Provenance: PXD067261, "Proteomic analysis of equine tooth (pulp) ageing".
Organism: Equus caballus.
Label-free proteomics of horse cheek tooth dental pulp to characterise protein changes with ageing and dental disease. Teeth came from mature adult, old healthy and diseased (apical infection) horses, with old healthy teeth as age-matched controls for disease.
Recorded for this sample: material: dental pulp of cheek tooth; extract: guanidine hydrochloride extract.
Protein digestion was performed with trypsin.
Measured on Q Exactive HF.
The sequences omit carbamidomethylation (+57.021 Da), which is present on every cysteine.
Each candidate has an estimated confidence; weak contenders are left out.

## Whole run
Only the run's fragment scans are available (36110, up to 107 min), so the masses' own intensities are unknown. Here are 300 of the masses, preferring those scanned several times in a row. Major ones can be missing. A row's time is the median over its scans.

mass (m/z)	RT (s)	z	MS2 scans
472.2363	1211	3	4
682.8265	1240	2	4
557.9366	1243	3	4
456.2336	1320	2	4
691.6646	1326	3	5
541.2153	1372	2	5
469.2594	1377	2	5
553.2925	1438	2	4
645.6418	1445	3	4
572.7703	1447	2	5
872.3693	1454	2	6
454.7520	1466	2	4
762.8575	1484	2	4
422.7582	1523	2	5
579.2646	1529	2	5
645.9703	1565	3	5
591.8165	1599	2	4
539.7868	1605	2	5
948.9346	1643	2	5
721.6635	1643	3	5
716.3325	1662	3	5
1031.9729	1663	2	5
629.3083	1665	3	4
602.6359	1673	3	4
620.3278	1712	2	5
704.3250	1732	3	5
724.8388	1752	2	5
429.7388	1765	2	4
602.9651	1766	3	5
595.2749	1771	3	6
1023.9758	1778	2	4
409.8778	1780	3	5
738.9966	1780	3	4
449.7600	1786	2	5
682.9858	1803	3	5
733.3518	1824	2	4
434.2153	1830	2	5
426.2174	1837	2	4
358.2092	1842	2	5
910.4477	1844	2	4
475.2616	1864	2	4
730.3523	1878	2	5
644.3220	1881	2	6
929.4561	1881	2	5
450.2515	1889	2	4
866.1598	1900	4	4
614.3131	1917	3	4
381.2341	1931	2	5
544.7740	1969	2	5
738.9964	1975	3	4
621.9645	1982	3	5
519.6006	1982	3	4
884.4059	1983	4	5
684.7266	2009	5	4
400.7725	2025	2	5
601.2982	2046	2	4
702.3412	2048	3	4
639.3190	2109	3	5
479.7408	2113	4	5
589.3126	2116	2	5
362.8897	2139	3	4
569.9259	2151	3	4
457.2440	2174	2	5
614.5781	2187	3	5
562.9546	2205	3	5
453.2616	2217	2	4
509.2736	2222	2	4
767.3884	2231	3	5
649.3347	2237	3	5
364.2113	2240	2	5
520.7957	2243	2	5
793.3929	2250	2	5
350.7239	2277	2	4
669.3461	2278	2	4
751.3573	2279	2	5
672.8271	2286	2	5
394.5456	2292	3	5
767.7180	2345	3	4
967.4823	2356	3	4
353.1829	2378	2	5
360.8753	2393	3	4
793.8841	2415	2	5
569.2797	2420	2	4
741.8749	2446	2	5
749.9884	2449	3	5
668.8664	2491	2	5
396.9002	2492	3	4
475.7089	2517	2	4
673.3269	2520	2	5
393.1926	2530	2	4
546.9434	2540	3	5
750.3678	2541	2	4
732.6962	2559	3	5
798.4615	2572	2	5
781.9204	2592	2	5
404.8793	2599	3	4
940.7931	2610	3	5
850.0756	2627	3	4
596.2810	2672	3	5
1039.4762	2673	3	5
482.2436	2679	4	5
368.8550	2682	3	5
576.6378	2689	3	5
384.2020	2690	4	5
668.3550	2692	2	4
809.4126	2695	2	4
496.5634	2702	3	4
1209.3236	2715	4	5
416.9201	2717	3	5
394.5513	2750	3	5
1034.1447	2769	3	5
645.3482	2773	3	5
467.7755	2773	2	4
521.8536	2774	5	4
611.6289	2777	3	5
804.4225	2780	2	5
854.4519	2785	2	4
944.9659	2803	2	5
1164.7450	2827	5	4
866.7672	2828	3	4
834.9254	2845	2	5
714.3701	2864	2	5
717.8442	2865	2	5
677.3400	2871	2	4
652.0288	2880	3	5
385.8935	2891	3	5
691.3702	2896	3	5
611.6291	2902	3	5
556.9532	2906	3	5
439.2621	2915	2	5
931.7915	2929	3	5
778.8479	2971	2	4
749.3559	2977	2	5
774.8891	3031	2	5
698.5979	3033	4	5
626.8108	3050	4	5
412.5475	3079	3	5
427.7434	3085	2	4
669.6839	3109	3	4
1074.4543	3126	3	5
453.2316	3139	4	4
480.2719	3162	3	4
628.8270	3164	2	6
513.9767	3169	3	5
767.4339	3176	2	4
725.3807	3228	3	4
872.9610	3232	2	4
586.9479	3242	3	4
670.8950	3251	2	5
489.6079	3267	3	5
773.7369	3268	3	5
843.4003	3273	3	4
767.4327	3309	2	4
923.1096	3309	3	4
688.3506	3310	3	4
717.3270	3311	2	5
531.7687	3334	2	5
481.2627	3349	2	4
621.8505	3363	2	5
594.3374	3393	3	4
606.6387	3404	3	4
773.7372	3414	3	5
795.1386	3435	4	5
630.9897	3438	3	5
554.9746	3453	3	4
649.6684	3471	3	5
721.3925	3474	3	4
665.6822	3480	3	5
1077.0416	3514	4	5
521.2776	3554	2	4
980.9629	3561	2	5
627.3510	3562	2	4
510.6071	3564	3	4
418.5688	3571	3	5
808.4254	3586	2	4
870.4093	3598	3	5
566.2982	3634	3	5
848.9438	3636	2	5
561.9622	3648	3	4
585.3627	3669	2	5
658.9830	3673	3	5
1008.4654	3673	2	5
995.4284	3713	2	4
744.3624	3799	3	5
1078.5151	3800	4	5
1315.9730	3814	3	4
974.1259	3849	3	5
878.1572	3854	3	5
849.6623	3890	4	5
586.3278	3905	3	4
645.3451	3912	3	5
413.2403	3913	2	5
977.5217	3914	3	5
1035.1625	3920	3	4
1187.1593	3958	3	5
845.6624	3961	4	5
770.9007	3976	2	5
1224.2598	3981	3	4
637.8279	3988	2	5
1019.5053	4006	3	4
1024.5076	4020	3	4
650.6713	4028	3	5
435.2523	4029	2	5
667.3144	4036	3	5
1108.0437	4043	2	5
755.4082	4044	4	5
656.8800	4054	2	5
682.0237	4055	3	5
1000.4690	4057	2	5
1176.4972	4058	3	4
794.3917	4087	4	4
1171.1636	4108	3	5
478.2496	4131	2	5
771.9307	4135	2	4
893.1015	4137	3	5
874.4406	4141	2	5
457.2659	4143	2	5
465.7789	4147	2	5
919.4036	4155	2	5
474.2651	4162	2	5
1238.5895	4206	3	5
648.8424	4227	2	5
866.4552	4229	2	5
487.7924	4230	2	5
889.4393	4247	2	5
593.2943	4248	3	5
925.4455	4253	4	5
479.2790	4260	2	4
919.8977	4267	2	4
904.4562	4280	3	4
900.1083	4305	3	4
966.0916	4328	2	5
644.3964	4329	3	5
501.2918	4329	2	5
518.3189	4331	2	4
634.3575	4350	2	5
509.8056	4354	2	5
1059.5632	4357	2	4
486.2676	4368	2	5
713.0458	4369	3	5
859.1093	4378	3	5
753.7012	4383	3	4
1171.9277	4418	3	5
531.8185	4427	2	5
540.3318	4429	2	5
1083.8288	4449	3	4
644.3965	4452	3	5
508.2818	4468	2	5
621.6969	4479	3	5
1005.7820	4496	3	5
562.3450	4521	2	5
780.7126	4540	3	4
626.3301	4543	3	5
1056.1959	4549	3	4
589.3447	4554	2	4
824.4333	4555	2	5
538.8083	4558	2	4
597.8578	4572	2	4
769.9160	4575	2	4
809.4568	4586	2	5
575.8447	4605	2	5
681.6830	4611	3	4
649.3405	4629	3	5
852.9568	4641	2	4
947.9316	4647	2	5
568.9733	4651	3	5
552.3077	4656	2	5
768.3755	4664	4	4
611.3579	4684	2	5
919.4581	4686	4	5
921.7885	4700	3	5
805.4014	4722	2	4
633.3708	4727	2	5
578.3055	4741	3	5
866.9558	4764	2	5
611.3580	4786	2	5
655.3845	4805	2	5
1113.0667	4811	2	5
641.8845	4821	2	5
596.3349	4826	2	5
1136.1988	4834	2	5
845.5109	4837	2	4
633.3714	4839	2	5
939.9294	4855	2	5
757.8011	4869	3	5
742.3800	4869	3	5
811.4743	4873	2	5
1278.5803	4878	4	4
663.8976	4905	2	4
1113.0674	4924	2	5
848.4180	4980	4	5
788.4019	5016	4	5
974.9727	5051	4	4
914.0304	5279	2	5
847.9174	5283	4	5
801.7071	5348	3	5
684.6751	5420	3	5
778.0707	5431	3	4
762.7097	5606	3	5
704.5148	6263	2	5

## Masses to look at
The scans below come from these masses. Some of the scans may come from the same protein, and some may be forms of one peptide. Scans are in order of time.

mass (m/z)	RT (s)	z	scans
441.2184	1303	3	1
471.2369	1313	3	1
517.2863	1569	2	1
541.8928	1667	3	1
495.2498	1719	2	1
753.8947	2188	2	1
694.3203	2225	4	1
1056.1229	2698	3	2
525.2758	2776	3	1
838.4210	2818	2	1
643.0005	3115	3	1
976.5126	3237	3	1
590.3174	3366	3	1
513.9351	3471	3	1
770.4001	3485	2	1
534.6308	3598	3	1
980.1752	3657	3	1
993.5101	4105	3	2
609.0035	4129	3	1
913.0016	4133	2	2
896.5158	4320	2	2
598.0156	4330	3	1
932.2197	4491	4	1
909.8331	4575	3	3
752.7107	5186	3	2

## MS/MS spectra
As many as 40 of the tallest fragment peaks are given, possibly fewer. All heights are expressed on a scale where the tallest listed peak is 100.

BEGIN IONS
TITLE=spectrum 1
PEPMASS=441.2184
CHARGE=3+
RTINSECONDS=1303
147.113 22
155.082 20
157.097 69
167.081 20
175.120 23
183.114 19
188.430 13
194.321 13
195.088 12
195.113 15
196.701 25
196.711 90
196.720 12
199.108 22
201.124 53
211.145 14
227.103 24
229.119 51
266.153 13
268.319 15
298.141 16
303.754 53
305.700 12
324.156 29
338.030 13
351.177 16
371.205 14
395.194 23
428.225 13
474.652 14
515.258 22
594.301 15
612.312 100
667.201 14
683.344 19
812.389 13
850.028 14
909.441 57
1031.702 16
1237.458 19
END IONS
Best candidate: LDSPPEAPSGHSK (firm)
Source protein: Pyrroline-5-carboxylate reductase (PYCR1, A0A3Q2HE24)
Labelled peaks: 147.11 y(1) | 195.09 internal-GH | 195.11 internal-PP | 199.11 internal-PE-CO | 201.12 a(2) | 227.10 internal-PE | 229.12 b(2) | 298.14 b(3)-H2O | 324.16 internal-PPE | 371.21 y(3) | 395.19 b(4)-H2O | 428.23 y(4) | 515.26 y(5) | 594.30 y(6)-H2O | 612.31 y(6) | 683.34 y(7) | 812.39 y(8) | 909.44 y(9)

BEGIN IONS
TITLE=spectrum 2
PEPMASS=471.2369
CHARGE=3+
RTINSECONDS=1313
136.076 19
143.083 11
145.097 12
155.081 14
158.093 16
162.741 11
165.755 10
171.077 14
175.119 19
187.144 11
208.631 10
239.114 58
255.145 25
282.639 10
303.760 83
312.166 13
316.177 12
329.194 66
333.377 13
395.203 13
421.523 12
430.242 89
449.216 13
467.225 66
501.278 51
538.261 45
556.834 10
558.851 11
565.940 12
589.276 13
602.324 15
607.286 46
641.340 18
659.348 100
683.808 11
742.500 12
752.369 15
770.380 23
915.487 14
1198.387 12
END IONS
Best candidate: HTLDASQGTATGPR (firm)
Source protein: Dihydrolipoamide acetyltransferase component of pyruvate dehydrogenase complex (PDHX, A0A3Q2H4F7)
Labelled peaks: 155.08 internal-GP | 158.09 y(1)-NH3 | 175.12 y(1) | 239.11 b(2) | 255.15 y(2)-NH3 | 312.17 y(3)-NH3 | 329.19 y(3) | 430.24 y(4) | 449.22 b(4)-H2O | 467.23 b(4) | 501.28 y(5) | 538.26 b(5) | 602.32 y(6) | 607.29 b(6)-H2O | 641.34 y(7)-H2O | 659.35 y(7) | 770.38 y(8)-NH3

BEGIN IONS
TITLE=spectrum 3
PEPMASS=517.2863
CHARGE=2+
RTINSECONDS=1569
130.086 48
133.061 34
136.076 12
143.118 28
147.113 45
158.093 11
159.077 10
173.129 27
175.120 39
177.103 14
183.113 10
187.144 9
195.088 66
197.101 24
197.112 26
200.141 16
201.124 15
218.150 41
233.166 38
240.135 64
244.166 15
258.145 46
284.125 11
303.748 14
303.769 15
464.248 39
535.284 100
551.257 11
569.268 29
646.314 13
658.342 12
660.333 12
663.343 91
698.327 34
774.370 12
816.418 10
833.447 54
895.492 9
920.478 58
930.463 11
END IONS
Best candidate: LSGLQASTTR (firm)
Source protein: Periaxin (PRX, A0A3Q2I4C1)
Labelled peaks: 158.09 y(1)-NH3 | 159.08 internal-AS | 173.13 a(2) | 175.12 y(1) | 183.11 b(2)-H2O | 201.12 b(2) | 240.14 b(3)-H2O | 258.15 b(3) | 464.25 y(4) | 535.28 y(5) | 646.31 y(6)-NH3 | 663.34 y(6) | 816.42 y(8)-NH3 | 833.45 y(8) | 920.48 y(9)

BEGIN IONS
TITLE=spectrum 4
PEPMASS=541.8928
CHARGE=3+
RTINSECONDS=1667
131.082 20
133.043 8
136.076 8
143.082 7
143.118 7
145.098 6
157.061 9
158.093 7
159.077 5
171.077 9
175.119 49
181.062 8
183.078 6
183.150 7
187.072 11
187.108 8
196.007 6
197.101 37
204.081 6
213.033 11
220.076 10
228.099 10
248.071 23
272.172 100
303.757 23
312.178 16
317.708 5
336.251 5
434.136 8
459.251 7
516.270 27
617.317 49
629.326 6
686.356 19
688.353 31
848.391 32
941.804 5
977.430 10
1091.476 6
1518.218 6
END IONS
Best candidate: SCADVNECATGFHR (firm)
Source protein: Nidogen 2 (NID2, F6VYL1)
Labelled peaks: 131.08 internal-TG-CO | 133.04 Imm-C(cam) | 158.09 y(1)-NH3 | 159.08 internal-TG | 175.12 y(1) | 187.07 internal-AD | 220.08 a(2) | 248.07 b(2) | 312.18 y(2) | 434.14 b(4) | 459.25 y(3) | 516.27 y(4) | 617.32 y(5) | 688.35 y(6) | 848.39 y(7) | 977.43 y(8) | 1091.48 y(9)

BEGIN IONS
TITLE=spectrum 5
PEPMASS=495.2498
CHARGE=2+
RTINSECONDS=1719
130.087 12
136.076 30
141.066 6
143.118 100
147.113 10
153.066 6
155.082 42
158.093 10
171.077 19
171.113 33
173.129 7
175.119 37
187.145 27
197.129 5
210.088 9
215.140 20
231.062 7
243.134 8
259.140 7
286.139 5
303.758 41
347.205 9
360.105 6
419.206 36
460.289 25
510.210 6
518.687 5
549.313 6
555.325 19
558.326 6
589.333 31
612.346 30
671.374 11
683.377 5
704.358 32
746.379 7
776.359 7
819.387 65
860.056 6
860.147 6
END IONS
Best candidate: AVDDELATR (firm)
Source protein: Dihydrolipoamide acetyltransferase component of pyruvate dehydrogenase complex (PDHX, A0A3Q2H4F7)
Labelled peaks: 143.12 a(2) | 158.09 y(1)-NH3 | 171.11 b(2) | 175.12 y(1) | 215.14 internal-EL-CO | 231.06 internal-DD | 243.13 internal-EL | 259.14 y(2)-NH3 | 286.14 b(3) | 347.21 y(3) | 360.11 internal-DDE | 460.29 y(4) | 589.33 y(5) | 704.36 y(6) | 819.39 y(7)

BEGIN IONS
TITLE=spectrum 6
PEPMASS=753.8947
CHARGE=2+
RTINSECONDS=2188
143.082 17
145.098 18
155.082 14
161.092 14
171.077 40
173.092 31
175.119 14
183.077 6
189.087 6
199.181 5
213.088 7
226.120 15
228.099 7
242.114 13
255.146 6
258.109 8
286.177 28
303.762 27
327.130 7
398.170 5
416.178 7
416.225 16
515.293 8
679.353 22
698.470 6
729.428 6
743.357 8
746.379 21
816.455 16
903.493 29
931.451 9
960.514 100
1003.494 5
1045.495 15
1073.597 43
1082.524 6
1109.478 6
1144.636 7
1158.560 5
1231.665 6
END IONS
Best candidate: TSSSALGSSTIVGSPR (firm)
Source protein: Myeloid associated differentiation marker (MYADM, F7D6J0)
Labelled peaks: 161.09 a(2) | 171.08 b(2)-H2O | 175.12 y(1) | 189.09 b(2) | 242.11 internal-GSP | 255.15 y(2)-NH3 | 258.11 b(3)-H2O | 416.18 b(5)-H2O | 416.23 y(4) | 515.29 y(5) | 729.43 y(7) | 816.46 y(8) | 903.49 y(9) | 960.51 y(10) | 1073.60 y(11) | 1144.64 y(12) | 1231.67 y(13)

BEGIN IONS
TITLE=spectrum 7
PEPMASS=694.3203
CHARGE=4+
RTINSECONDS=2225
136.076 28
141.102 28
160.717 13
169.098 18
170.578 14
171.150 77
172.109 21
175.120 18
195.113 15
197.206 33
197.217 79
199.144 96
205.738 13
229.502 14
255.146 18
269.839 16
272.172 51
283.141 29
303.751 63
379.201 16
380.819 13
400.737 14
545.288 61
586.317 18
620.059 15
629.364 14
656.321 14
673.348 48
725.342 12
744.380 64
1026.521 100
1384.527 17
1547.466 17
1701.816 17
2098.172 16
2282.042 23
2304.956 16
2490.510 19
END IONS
Best candidate: VVAPPPSPCEDGSHSCAPGQAQCIPR (good)
Source protein: Nidogen 2 (NID2, F6VYL1)
Labelled peaks: 141.10 internal-AP-CO | 169.10 internal-AP | 171.15 a(2) | 175.12 y(1) | 195.11 internal-PP | 199.14 b(2) | 255.15 y(2)-NH3 | 272.17 y(2) | 283.14 internal-PGQ | 379.20 internal-PPPS | 545.29 y(4) | 656.32 y(5)-NH3 | 673.35 y(5) | 744.38 y(6) | 1026.52 y(9)

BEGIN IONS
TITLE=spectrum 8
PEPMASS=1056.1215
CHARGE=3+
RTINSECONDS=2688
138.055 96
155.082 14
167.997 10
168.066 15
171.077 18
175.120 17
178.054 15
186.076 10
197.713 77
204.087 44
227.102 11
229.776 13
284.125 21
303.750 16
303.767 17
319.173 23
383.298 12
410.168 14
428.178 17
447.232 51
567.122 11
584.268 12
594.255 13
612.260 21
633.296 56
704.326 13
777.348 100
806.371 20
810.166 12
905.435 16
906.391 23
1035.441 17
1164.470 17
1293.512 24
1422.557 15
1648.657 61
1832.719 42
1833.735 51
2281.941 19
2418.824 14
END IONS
Best candidate: VGFSQSEAVPGEGSPSPEEEEEEGSGEGASGR as its M+2 isotope (good)
Source protein: Periaxin (PRX, A0A3Q2I4C1)
Labelled peaks: 155.08 internal-PG | 175.12 y(1) | 227.10 internal-PE | 284.13 internal-PGE | 319.17 y(3) | 428.18 internal-PGEGS | 447.23 y(5) | 633.30 y(7) | 777.35 y(9) | 806.37 b(8) | 905.44 b(9) | 906.39 y(10) | 1035.44 y(11) | 1164.47 y(12) | 1293.51 y(13) | 1422.56 y(14) | 1648.66 y(16) | 1832.72 y(18) | 1833.74 y(18)+i

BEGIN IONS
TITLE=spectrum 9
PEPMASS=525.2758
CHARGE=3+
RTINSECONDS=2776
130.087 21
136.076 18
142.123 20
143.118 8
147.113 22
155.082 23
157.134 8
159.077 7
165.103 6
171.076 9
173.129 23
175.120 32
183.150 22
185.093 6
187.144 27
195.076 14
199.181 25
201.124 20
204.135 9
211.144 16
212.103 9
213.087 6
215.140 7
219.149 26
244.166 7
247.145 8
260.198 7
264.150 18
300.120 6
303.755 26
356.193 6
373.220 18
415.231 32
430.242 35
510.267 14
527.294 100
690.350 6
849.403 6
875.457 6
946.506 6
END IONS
Best candidate: LPSVGFSETGAPGPTR as its M+1 isotope (good)
Source protein: Periaxin (PRX, A0A3Q2I4C1)
Labelled peaks: 175.12 y(1) | 183.15 a(2) | 211.14 b(2) | 264.15 y(5)^2 | 356.19 y(3)-NH3 | 373.22 y(3) | 430.24 y(4) | 510.27 y(5)-NH3 | 527.29 y(5)

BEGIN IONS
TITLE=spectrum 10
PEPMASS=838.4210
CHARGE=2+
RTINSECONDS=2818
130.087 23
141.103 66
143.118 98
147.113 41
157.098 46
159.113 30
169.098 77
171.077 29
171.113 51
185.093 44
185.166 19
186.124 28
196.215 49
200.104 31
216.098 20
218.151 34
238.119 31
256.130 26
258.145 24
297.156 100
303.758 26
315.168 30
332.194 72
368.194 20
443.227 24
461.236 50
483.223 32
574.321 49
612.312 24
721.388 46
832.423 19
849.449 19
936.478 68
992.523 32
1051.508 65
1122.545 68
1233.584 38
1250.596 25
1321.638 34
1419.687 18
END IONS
Best candidate: GLSPAQADSQFLENAK (firm)
Source protein: Protein 4.1 (EPB41L2, A0A3Q2LMX0)
Labelled peaks: 130.09 y(1)-NH3 | 141.10 internal-PA-CO | 143.12 a(2) | 147.11 y(1) | 157.10 internal-SP-CO | 169.10 internal-PA | 171.11 b(2) | 185.09 internal-SP | 200.10 internal-AQ | 216.10 internal-SQ | 218.15 y(2) | 238.12 internal-SPA-H2O | 256.13 internal-SPA | 258.15 b(3) | 297.16 internal-PAQ | 315.17 y(3)-NH3 | 332.19 y(3) | 368.19 internal-PAQA | 443.23 y(4)-H2O | 461.24 y(4) | 483.22 internal-PAQAD | 574.32 y(5) | 721.39 y(6) | 832.42 y(7)-NH3 | 849.45 y(7) | 936.48 y(8) | 1051.51 y(9) | 1122.55 y(10) | 1233.58 y(11)-NH3 | 1250.60 y(11) | 1321.64 y(12)

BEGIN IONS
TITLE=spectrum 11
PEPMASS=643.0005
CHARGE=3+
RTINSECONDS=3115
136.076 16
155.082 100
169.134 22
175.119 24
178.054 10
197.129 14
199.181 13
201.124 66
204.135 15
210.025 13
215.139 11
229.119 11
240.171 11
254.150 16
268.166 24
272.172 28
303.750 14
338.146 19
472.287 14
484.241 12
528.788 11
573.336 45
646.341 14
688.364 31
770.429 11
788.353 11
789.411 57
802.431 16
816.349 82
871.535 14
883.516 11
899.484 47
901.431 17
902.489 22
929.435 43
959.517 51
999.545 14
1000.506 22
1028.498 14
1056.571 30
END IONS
Best candidate: GRDTEAGELVPGVAELEGK (good)
Source protein: Periaxin (PRX, A0A3Q2I4C1)
Labelled peaks: 204.14 y(2) | 254.15 internal-VPG | 646.34 y(6) | 788.35 a(8) | 802.43 y(8) | 816.35 b(8) | 899.48 y(9) | 929.44 b(9) | 1000.51 a(10) | 1028.50 b(10)
Probable second peptide in the scan: DIPGLTDTTVPR [z=2] - 175.12 y(1) | 229.12 b(2) | 272.17 y(2) | 472.29 y(4) | 573.34 y(5) | 688.36 y(6) | 789.41 y(7) | 902.49 y(8) | 959.52 y(9) | 1056.57 y(10)

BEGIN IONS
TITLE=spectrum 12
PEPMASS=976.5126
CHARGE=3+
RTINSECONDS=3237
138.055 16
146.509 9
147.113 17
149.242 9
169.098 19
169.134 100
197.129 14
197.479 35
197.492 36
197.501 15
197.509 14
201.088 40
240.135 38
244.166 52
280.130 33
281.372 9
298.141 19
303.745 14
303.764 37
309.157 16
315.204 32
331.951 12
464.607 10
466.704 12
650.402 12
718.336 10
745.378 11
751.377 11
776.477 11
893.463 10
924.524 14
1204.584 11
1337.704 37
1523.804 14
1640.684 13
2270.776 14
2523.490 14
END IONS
Best candidate: EAPVPAASAGPAGAGLSSVETVTQEHVVAPK (good)
Source protein: Protein 4.1 (EPB41L2, A0A3Q2LMX0)
Labelled peaks: 147.11 y(1) | 201.09 b(2) | 240.14 internal-PAA | 244.17 y(2) | 280.13 b(3)-H2O | 298.14 b(3) | 315.20 y(3) | 650.40 y(6) | 1204.58 b(15) | 1337.70 y(12) | 1523.80 y(14)

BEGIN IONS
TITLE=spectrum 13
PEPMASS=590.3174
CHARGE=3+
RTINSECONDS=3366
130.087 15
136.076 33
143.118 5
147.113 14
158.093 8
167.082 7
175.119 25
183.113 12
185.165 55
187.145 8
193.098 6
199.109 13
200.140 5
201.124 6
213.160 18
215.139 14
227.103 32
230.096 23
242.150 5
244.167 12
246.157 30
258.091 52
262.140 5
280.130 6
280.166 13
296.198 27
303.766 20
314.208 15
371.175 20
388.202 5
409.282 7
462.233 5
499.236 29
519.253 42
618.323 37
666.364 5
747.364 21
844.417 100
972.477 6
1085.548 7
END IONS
Best candidate: LVTLPCLQPEVGSEAR (firm)
Source protein: Periaxin (PRX, A0A3Q2I4C1)
Labelled peaks: 158.09 y(1)-NH3 | 175.12 y(1) | 183.11 internal-VT-H2O | 185.17 a(2) | 187.15 internal-TL-CO | 199.11 internal-PE-CO | 201.12 internal-VT | 213.16 b(2) | 215.14 internal-TL | 227.10 internal-PE | 230.10 internal-PC-CO | 242.15 internal-LQ | 246.16 y(2) | 258.09 internal-PC | 296.20 b(3)-H2O | 314.21 b(3) | 371.18 internal-LPC | 409.28 b(4)-H2O | 462.23 y(4) | 499.24 internal-PCLQ | 519.25 y(5) | 618.32 y(6) | 666.36 b(6)-H2O | 747.36 y(7) | 844.42 y(8) | 972.48 y(9)

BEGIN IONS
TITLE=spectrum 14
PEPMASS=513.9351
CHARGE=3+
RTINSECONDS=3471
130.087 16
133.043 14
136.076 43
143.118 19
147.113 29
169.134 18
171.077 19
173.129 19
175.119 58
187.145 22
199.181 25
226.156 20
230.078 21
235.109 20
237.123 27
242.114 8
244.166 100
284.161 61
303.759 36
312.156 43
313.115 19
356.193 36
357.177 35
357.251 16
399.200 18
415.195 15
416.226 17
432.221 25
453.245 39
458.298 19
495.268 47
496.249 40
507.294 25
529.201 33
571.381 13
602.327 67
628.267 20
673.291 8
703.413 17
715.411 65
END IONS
Best candidate: DNTYSLSSTLTLPK (good)
Source protein: Ig-like domain-containing protein (A0A3Q2LJM7)
Labelled peaks: 130.09 y(1)-NH3 | 136.08 Imm-Y | 147.11 y(1) | 226.16 y(2)-H2O | 230.08 b(2) | 244.17 y(2) | 313.12 b(3)-H2O | 357.25 y(3) | 458.30 y(4) | 571.38 y(5)

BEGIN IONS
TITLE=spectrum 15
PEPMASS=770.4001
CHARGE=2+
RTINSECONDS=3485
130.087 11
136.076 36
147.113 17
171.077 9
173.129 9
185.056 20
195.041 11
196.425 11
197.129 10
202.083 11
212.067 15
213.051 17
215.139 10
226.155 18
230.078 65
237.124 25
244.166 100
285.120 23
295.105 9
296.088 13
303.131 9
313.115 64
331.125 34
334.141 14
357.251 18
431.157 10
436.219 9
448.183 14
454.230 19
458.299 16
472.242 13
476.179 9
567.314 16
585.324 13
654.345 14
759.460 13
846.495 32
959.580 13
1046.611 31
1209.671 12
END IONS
The same neutral mass as scan 14, at another charge and at about the same time. Shared peaks include scan 14's b(2), y(1), y(2), y(3) and y(4).
Best candidate: DNTYSLSSTLTLPK (firm)
Source protein: Ig-like domain-containing protein (A0A3Q2LJM7)
Labelled peaks: 130.09 y(1)-NH3 | 136.08 Imm-Y | 147.11 y(1) | 197.13 internal-TL-H2O | 202.08 a(2) | 212.07 b(2)-H2O | 213.05 b(2)-NH3 | 215.14 internal-TL | 226.16 y(2)-H2O | 230.08 b(2) | 244.17 y(2) | 303.13 a(3) | 313.12 b(3)-H2O | 331.13 b(3) | 357.25 y(3) | 458.30 y(4) | 476.18 b(4)-H2O | 759.46 y(7) | 846.50 y(8) | 959.58 y(9) | 1046.61 y(10) | 1209.67 y(11)

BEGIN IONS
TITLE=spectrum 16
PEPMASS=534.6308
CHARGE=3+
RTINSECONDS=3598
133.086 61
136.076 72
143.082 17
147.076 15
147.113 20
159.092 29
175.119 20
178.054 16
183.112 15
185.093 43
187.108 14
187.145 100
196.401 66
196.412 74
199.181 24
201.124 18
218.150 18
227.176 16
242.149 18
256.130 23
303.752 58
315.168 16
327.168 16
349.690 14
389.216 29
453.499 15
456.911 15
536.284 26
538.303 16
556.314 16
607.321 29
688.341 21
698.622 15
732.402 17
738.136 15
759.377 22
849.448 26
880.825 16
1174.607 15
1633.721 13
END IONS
Best candidate: unidentified

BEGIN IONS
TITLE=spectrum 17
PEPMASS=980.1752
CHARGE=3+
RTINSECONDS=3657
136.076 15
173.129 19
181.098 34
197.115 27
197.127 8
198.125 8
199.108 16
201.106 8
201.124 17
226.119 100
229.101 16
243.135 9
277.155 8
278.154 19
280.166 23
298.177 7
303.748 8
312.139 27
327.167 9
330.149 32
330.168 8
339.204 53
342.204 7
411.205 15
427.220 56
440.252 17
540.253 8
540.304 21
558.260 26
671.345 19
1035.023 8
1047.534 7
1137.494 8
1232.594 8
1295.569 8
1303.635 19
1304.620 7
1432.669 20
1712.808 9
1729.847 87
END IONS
Best candidate: MPTVEIVTPQLPTVEAGEGRPEVTEMK (good)
Source protein: Periaxin (PRX, A0A3Q2I4C1)
Labelled peaks: 201.11 a(2) | 229.10 b(2) | 278.15 y(2) | 280.17 internal-PTV-H2O | 298.18 internal-PTV | 312.14 b(3)-H2O | 327.17 internal-TPQ | 330.15 b(3) | 330.17 internal-TVE | 339.20 internal-PQL | 342.20 internal-VEI | 411.21 b(4)-H2O | 427.22 internal-PTVE | 440.25 internal-TPQL | 540.25 b(5)-H2O | 540.30 internal-PTVEI | 558.26 b(5) | 671.35 b(6) | 1232.59 y(11) | 1303.64 y(12) | 1432.67 y(13) | 1712.81 y(16)-NH3 | 1729.85 y(16)

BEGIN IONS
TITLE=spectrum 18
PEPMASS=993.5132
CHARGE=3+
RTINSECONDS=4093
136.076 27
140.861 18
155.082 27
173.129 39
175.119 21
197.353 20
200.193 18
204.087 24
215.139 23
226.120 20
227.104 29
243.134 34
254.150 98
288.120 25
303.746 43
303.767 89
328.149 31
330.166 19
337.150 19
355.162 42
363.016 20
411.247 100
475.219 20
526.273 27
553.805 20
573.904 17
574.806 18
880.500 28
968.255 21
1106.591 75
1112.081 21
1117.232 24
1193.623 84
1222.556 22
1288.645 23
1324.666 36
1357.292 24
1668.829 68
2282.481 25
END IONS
Best candidate: ASLEPGAEPETIISSGLMSPEGLAIDHVR as its M+2 isotope (good)
Source protein: Nidogen 2 (NID2, F6VYL1)
Labelled peaks: 155.08 internal-PG | 175.12 y(1) | 215.14 internal-TI | 226.12 internal-PGA | 227.10 internal-EP | 243.13 internal-LE | 254.15 b(3)-H2O | 328.15 internal-PET | 330.17 internal-SLE | 355.16 internal-EPGA | 411.25 y(3) | 526.27 y(4) | 553.81 y(10)^2 | 880.50 y(8) | 1106.59 y(10) | 1193.62 y(11) | 1288.65 y(25)^2 | 1324.67 y(12) | 1668.83 y(16)

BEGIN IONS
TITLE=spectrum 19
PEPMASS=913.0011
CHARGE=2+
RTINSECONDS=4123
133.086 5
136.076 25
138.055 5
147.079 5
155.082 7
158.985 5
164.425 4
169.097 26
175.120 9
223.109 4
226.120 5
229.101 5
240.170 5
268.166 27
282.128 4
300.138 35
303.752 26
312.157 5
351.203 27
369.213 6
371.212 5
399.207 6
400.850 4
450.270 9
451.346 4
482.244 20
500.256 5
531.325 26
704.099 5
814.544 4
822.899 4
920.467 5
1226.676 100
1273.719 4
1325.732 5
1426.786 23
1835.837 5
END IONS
Best candidate: MPAVTVPQLELDVGLSR (good)
Source protein: Periaxin (PRX, A0A3Q2I4C1)
Labelled peaks: 169.10 internal-PA | 175.12 y(1) | 226.12 internal-PQ | 229.10 b(2) | 268.17 internal-PAV | 282.13 b(3)-H2O | 300.14 b(3) | 369.21 internal-PAVT | 371.21 a(4) | 399.21 b(4) | 482.24 b(5)-H2O | 500.26 b(5) | 531.33 y(5) | 1226.68 y(11) | 1325.73 y(12) | 1426.79 y(13)

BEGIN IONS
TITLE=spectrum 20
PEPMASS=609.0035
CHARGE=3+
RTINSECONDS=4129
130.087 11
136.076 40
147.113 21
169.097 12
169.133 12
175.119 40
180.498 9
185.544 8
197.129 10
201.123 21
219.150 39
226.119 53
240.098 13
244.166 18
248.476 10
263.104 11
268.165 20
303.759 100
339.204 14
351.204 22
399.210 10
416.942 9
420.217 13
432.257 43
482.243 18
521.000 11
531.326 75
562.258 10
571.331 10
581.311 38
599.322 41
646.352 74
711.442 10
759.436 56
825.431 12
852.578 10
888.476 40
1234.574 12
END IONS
Same neutral mass as scan 19, in a different charge state and at about the same time. Shared peaks include scan 19's b(4), y(1) and y(5).
Best candidate: MPAVTVPQLELDVGLSR (firm)
Source protein: Periaxin (PRX, A0A3Q2I4C1)
Labelled peaks: 169.10 internal-PA | 169.13 internal-VP-CO | 175.12 y(1) | 197.13 internal-VP | 201.12 internal-VT | 226.12 internal-PQ | 268.17 internal-PAV | 339.20 internal-PQL | 399.21 b(4) | 432.26 y(4) | 482.24 b(5)-H2O | 531.33 y(5) | 571.33 a(6) | 581.31 b(6)-H2O | 599.32 b(6) | 646.35 y(6) | 759.44 y(7) | 888.48 y(8)

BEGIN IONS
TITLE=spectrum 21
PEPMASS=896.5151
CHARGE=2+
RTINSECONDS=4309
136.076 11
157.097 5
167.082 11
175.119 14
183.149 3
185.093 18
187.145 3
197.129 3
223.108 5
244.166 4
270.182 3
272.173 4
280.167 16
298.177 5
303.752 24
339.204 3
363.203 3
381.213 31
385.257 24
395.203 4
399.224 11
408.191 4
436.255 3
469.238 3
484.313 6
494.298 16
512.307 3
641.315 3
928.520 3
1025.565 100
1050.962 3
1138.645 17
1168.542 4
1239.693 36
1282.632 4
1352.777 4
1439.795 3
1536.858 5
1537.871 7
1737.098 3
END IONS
Best candidate: VGVPSLTLPSVELDLPR (firm)
Source protein: Periaxin (PRX, A0A3Q2I4C1)
Labelled peaks: 157.10 b(2) | 167.08 internal-PS-H2O | 175.12 y(1) | 185.09 internal-PS | 197.13 internal-VP | 272.17 y(2) | 280.17 internal-PSL-H2O | 298.18 internal-PSL | 385.26 y(3) | 399.22 internal-PSLT | 512.31 internal-PSLTL | 641.32 internal-PSVELD | 928.52 y(8) | 1025.57 y(9) | 1138.65 y(10) | 1239.69 y(11) | 1352.78 y(12) | 1439.80 y(13) | 1536.86 y(14) | 1537.87 y(14)+i

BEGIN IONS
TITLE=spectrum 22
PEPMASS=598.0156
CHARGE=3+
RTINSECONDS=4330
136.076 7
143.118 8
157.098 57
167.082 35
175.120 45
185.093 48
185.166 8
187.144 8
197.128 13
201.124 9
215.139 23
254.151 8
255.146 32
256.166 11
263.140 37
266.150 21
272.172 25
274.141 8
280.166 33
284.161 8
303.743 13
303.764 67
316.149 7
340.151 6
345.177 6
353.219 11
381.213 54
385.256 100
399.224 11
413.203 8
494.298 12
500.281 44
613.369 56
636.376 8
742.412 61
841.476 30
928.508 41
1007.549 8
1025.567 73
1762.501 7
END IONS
The same neutral mass as scan 21, in a different charge state and at about the same time. Shared peaks include scan 21's b(2), y(1), y(2), y(3), y(8) and y(9).
Best candidate: VGVPSLTLPSVELDLPR (firm)
Source protein: Periaxin (PRX, A0A3Q2I4C1)
Labelled peaks: 157.10 b(2) | 167.08 internal-PS-H2O | 175.12 y(1) | 185.09 internal-PS | 187.14 internal-LT-CO | 197.13 internal-VP | 201.12 internal-SL | 215.14 internal-LT | 254.15 internal-GVP | 255.15 y(2)-NH3 | 256.17 b(3) | 266.15 internal-VPS-H2O | 272.17 y(2) | 284.16 internal-VPS | 316.15 internal-SVE | 353.22 b(4) | 385.26 y(3) | 399.22 internal-PSLT | 413.20 internal-PSVE | 500.28 y(4) | 613.37 y(5) | 636.38 b(7)-H2O | 742.41 y(6) | 841.48 y(7) | 928.51 y(8) | 1007.55 y(9)-H2O | 1025.57 y(9)

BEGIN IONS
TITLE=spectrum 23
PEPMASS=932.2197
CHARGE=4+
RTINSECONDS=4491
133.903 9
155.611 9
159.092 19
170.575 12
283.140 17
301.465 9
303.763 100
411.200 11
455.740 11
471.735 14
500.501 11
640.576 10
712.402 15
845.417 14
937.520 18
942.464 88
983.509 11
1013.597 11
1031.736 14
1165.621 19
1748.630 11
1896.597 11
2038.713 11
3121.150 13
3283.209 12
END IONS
Best candidate: MPLGISLPQVELASFGEATPGQQAESAAPPAEGTAGSR as its M+3 isotope (tentative)
Source protein: Periaxin (PRX, A0A3Q2I4C1), if the peptide is right
Labelled peaks: 283.14 internal-PGQ | 411.20 internal-PGQQ | 471.74 y(10)^2 | 712.40 b(7) | 845.42 y(9) | 937.52 b(9) | 942.46 y(10) | 1165.62 b(11)

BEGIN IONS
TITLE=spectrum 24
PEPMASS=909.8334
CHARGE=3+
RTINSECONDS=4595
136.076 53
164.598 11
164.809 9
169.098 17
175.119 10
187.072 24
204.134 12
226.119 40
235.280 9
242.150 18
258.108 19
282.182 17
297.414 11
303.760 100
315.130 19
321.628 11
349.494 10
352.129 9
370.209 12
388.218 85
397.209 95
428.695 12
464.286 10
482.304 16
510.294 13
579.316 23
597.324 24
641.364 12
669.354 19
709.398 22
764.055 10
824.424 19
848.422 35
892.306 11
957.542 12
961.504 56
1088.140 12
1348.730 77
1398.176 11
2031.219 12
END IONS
Best candidate: GAGEAGLLPALDLSIPQVSLDAHLPSGK as its M+1 isotope (good)
Source protein: Periaxin (PRX, A0A3Q2I4C1)
Labelled peaks: 204.13 y(2) | 242.15 y(5)-H2O^2 | 258.11 internal-AGE | 282.18 internal-LPA | 315.13 b(4) | 370.21 y(4)-H2O | 388.22 y(4) | 397.21 internal-PALD | 510.29 internal-PALDL | 597.32 internal-PALDLS | 641.36 a(8) | 669.35 b(8) | 709.40 y(7) | 824.42 y(8) | 1348.73 y(13)

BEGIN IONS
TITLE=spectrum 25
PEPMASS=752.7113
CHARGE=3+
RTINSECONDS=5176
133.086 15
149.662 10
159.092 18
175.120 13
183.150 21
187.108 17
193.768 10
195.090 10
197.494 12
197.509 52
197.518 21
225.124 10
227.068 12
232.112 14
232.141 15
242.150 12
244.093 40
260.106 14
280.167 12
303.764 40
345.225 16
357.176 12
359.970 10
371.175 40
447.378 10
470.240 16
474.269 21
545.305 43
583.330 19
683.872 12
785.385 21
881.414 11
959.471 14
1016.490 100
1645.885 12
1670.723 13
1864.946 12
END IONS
Best candidate: SDPLCVLLQDVGGGNWAELGR (good)
Source protein: Copine-1 (CPNE1, A0A9L0T4L5)
Labelled peaks: 159.09 Imm-W | 175.12 y(1) | 232.14 y(2) | 345.23 y(3) | 357.18 internal-LQD | 371.18 internal-PLC | 470.24 internal-PLCV | 474.27 y(4) | 545.31 y(5) | 583.33 internal-PLCVL | 785.39 b(7) | 959.47 y(9) | 1016.49 y(10)

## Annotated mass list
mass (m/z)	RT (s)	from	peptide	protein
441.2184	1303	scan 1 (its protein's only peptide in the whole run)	LDSPPEAPSGHSK	PYCR1 (rests on one peptide)
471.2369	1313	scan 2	HTLDASQGTATGPR	PDHX
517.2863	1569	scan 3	LSGLQASTTR	PRX
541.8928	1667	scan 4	SCADVNECATGFHR	NID2
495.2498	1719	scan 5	AVDDELATR	PDHX
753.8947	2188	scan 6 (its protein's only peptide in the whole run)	TSSSALGSSTIVGSPR	MYADM (rests on one peptide)
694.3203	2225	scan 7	VVAPPPSPCEDGSHSCAPGQAQCIPR	NID2
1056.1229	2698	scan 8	VGFSQSEAVPGEGSPSPEEEEEEGSGEGASGR as its M+2 isotope	PRX
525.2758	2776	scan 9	LPSVGFSETGAPGPTR as its M+1 isotope	PRX
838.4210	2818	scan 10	GLSPAQADSQFLENAK	EPB41L2
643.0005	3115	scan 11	GRDTEAGELVPGVAELEGK	PRX
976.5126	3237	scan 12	EAPVPAASAGPAGAGLSSVETVTQEHVVAPK	EPB41L2
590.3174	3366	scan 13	LVTLPCLQPEVGSEAR	PRX
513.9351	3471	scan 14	DNTYSLSSTLTLPK	Ig-like domain-containing protein (A0A3Q2LJM7)
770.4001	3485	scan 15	DNTYSLSSTLTLPK	Ig-like domain-containing protein (A0A3Q2LJM7)
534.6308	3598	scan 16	unlabelled	-
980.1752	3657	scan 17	MPTVEIVTPQLPTVEAGEGRPEVTEMK	PRX
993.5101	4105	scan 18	ASLEPGAEPETIISSGLMSPEGLAIDHVR as its M+2 isotope	NID2
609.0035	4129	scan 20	MPAVTVPQLELDVGLSR	PRX
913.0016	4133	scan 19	MPAVTVPQLELDVGLSR	PRX
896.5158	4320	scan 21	VGVPSLTLPSVELDLPR	PRX
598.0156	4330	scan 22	VGVPSLTLPSVELDLPR	PRX
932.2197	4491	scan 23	MPLGISLPQVELASFGEATPGQQAESAAPPAEGTAGSR as its M+3 isotope (uncertain)	PRX, if the peptide is right
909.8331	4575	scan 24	GAGEAGLLPALDLSIPQVSLDAHLPSGK as its M+1 isotope	PRX
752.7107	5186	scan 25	SDPLCVLLQDVGGGNWAELGR	CPNE1

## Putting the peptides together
- Scans 2 and 5: 2 peptides of Dihydrolipoamide acetyltransferase component of pyruvate dehydrogenase complex (PDHX, A0A3Q2H4F7). These scans cover residues 199-212 and 481-489 of its 505 residues.
- Scans 3, 8, 9, 11, 13, 17, 19, 20, 21, 22 and 24: 9 peptides of Periaxin (PRX, A0A3Q2I4C1). These scans cover residues 791-823, 858-884, 939-966, 990-1008, 1083-1092, 1171-1187, 1295-1326 and 1393-1408 of its 1417 residues. Scan 23 may belong here too.
- Scans 4, 7 and 18: 3 peptides of Nidogen 2 (NID2, F6VYL1). These scans cover residues 813-826, 859-884 and 1182-1210 of its 1388 residues.
- Scans 10 and 12: 2 peptides of Protein 4.1 (EPB41L2, A0A3Q2LMX0). These scans cover residues 376-391 and 893-923 of its 1105 residues.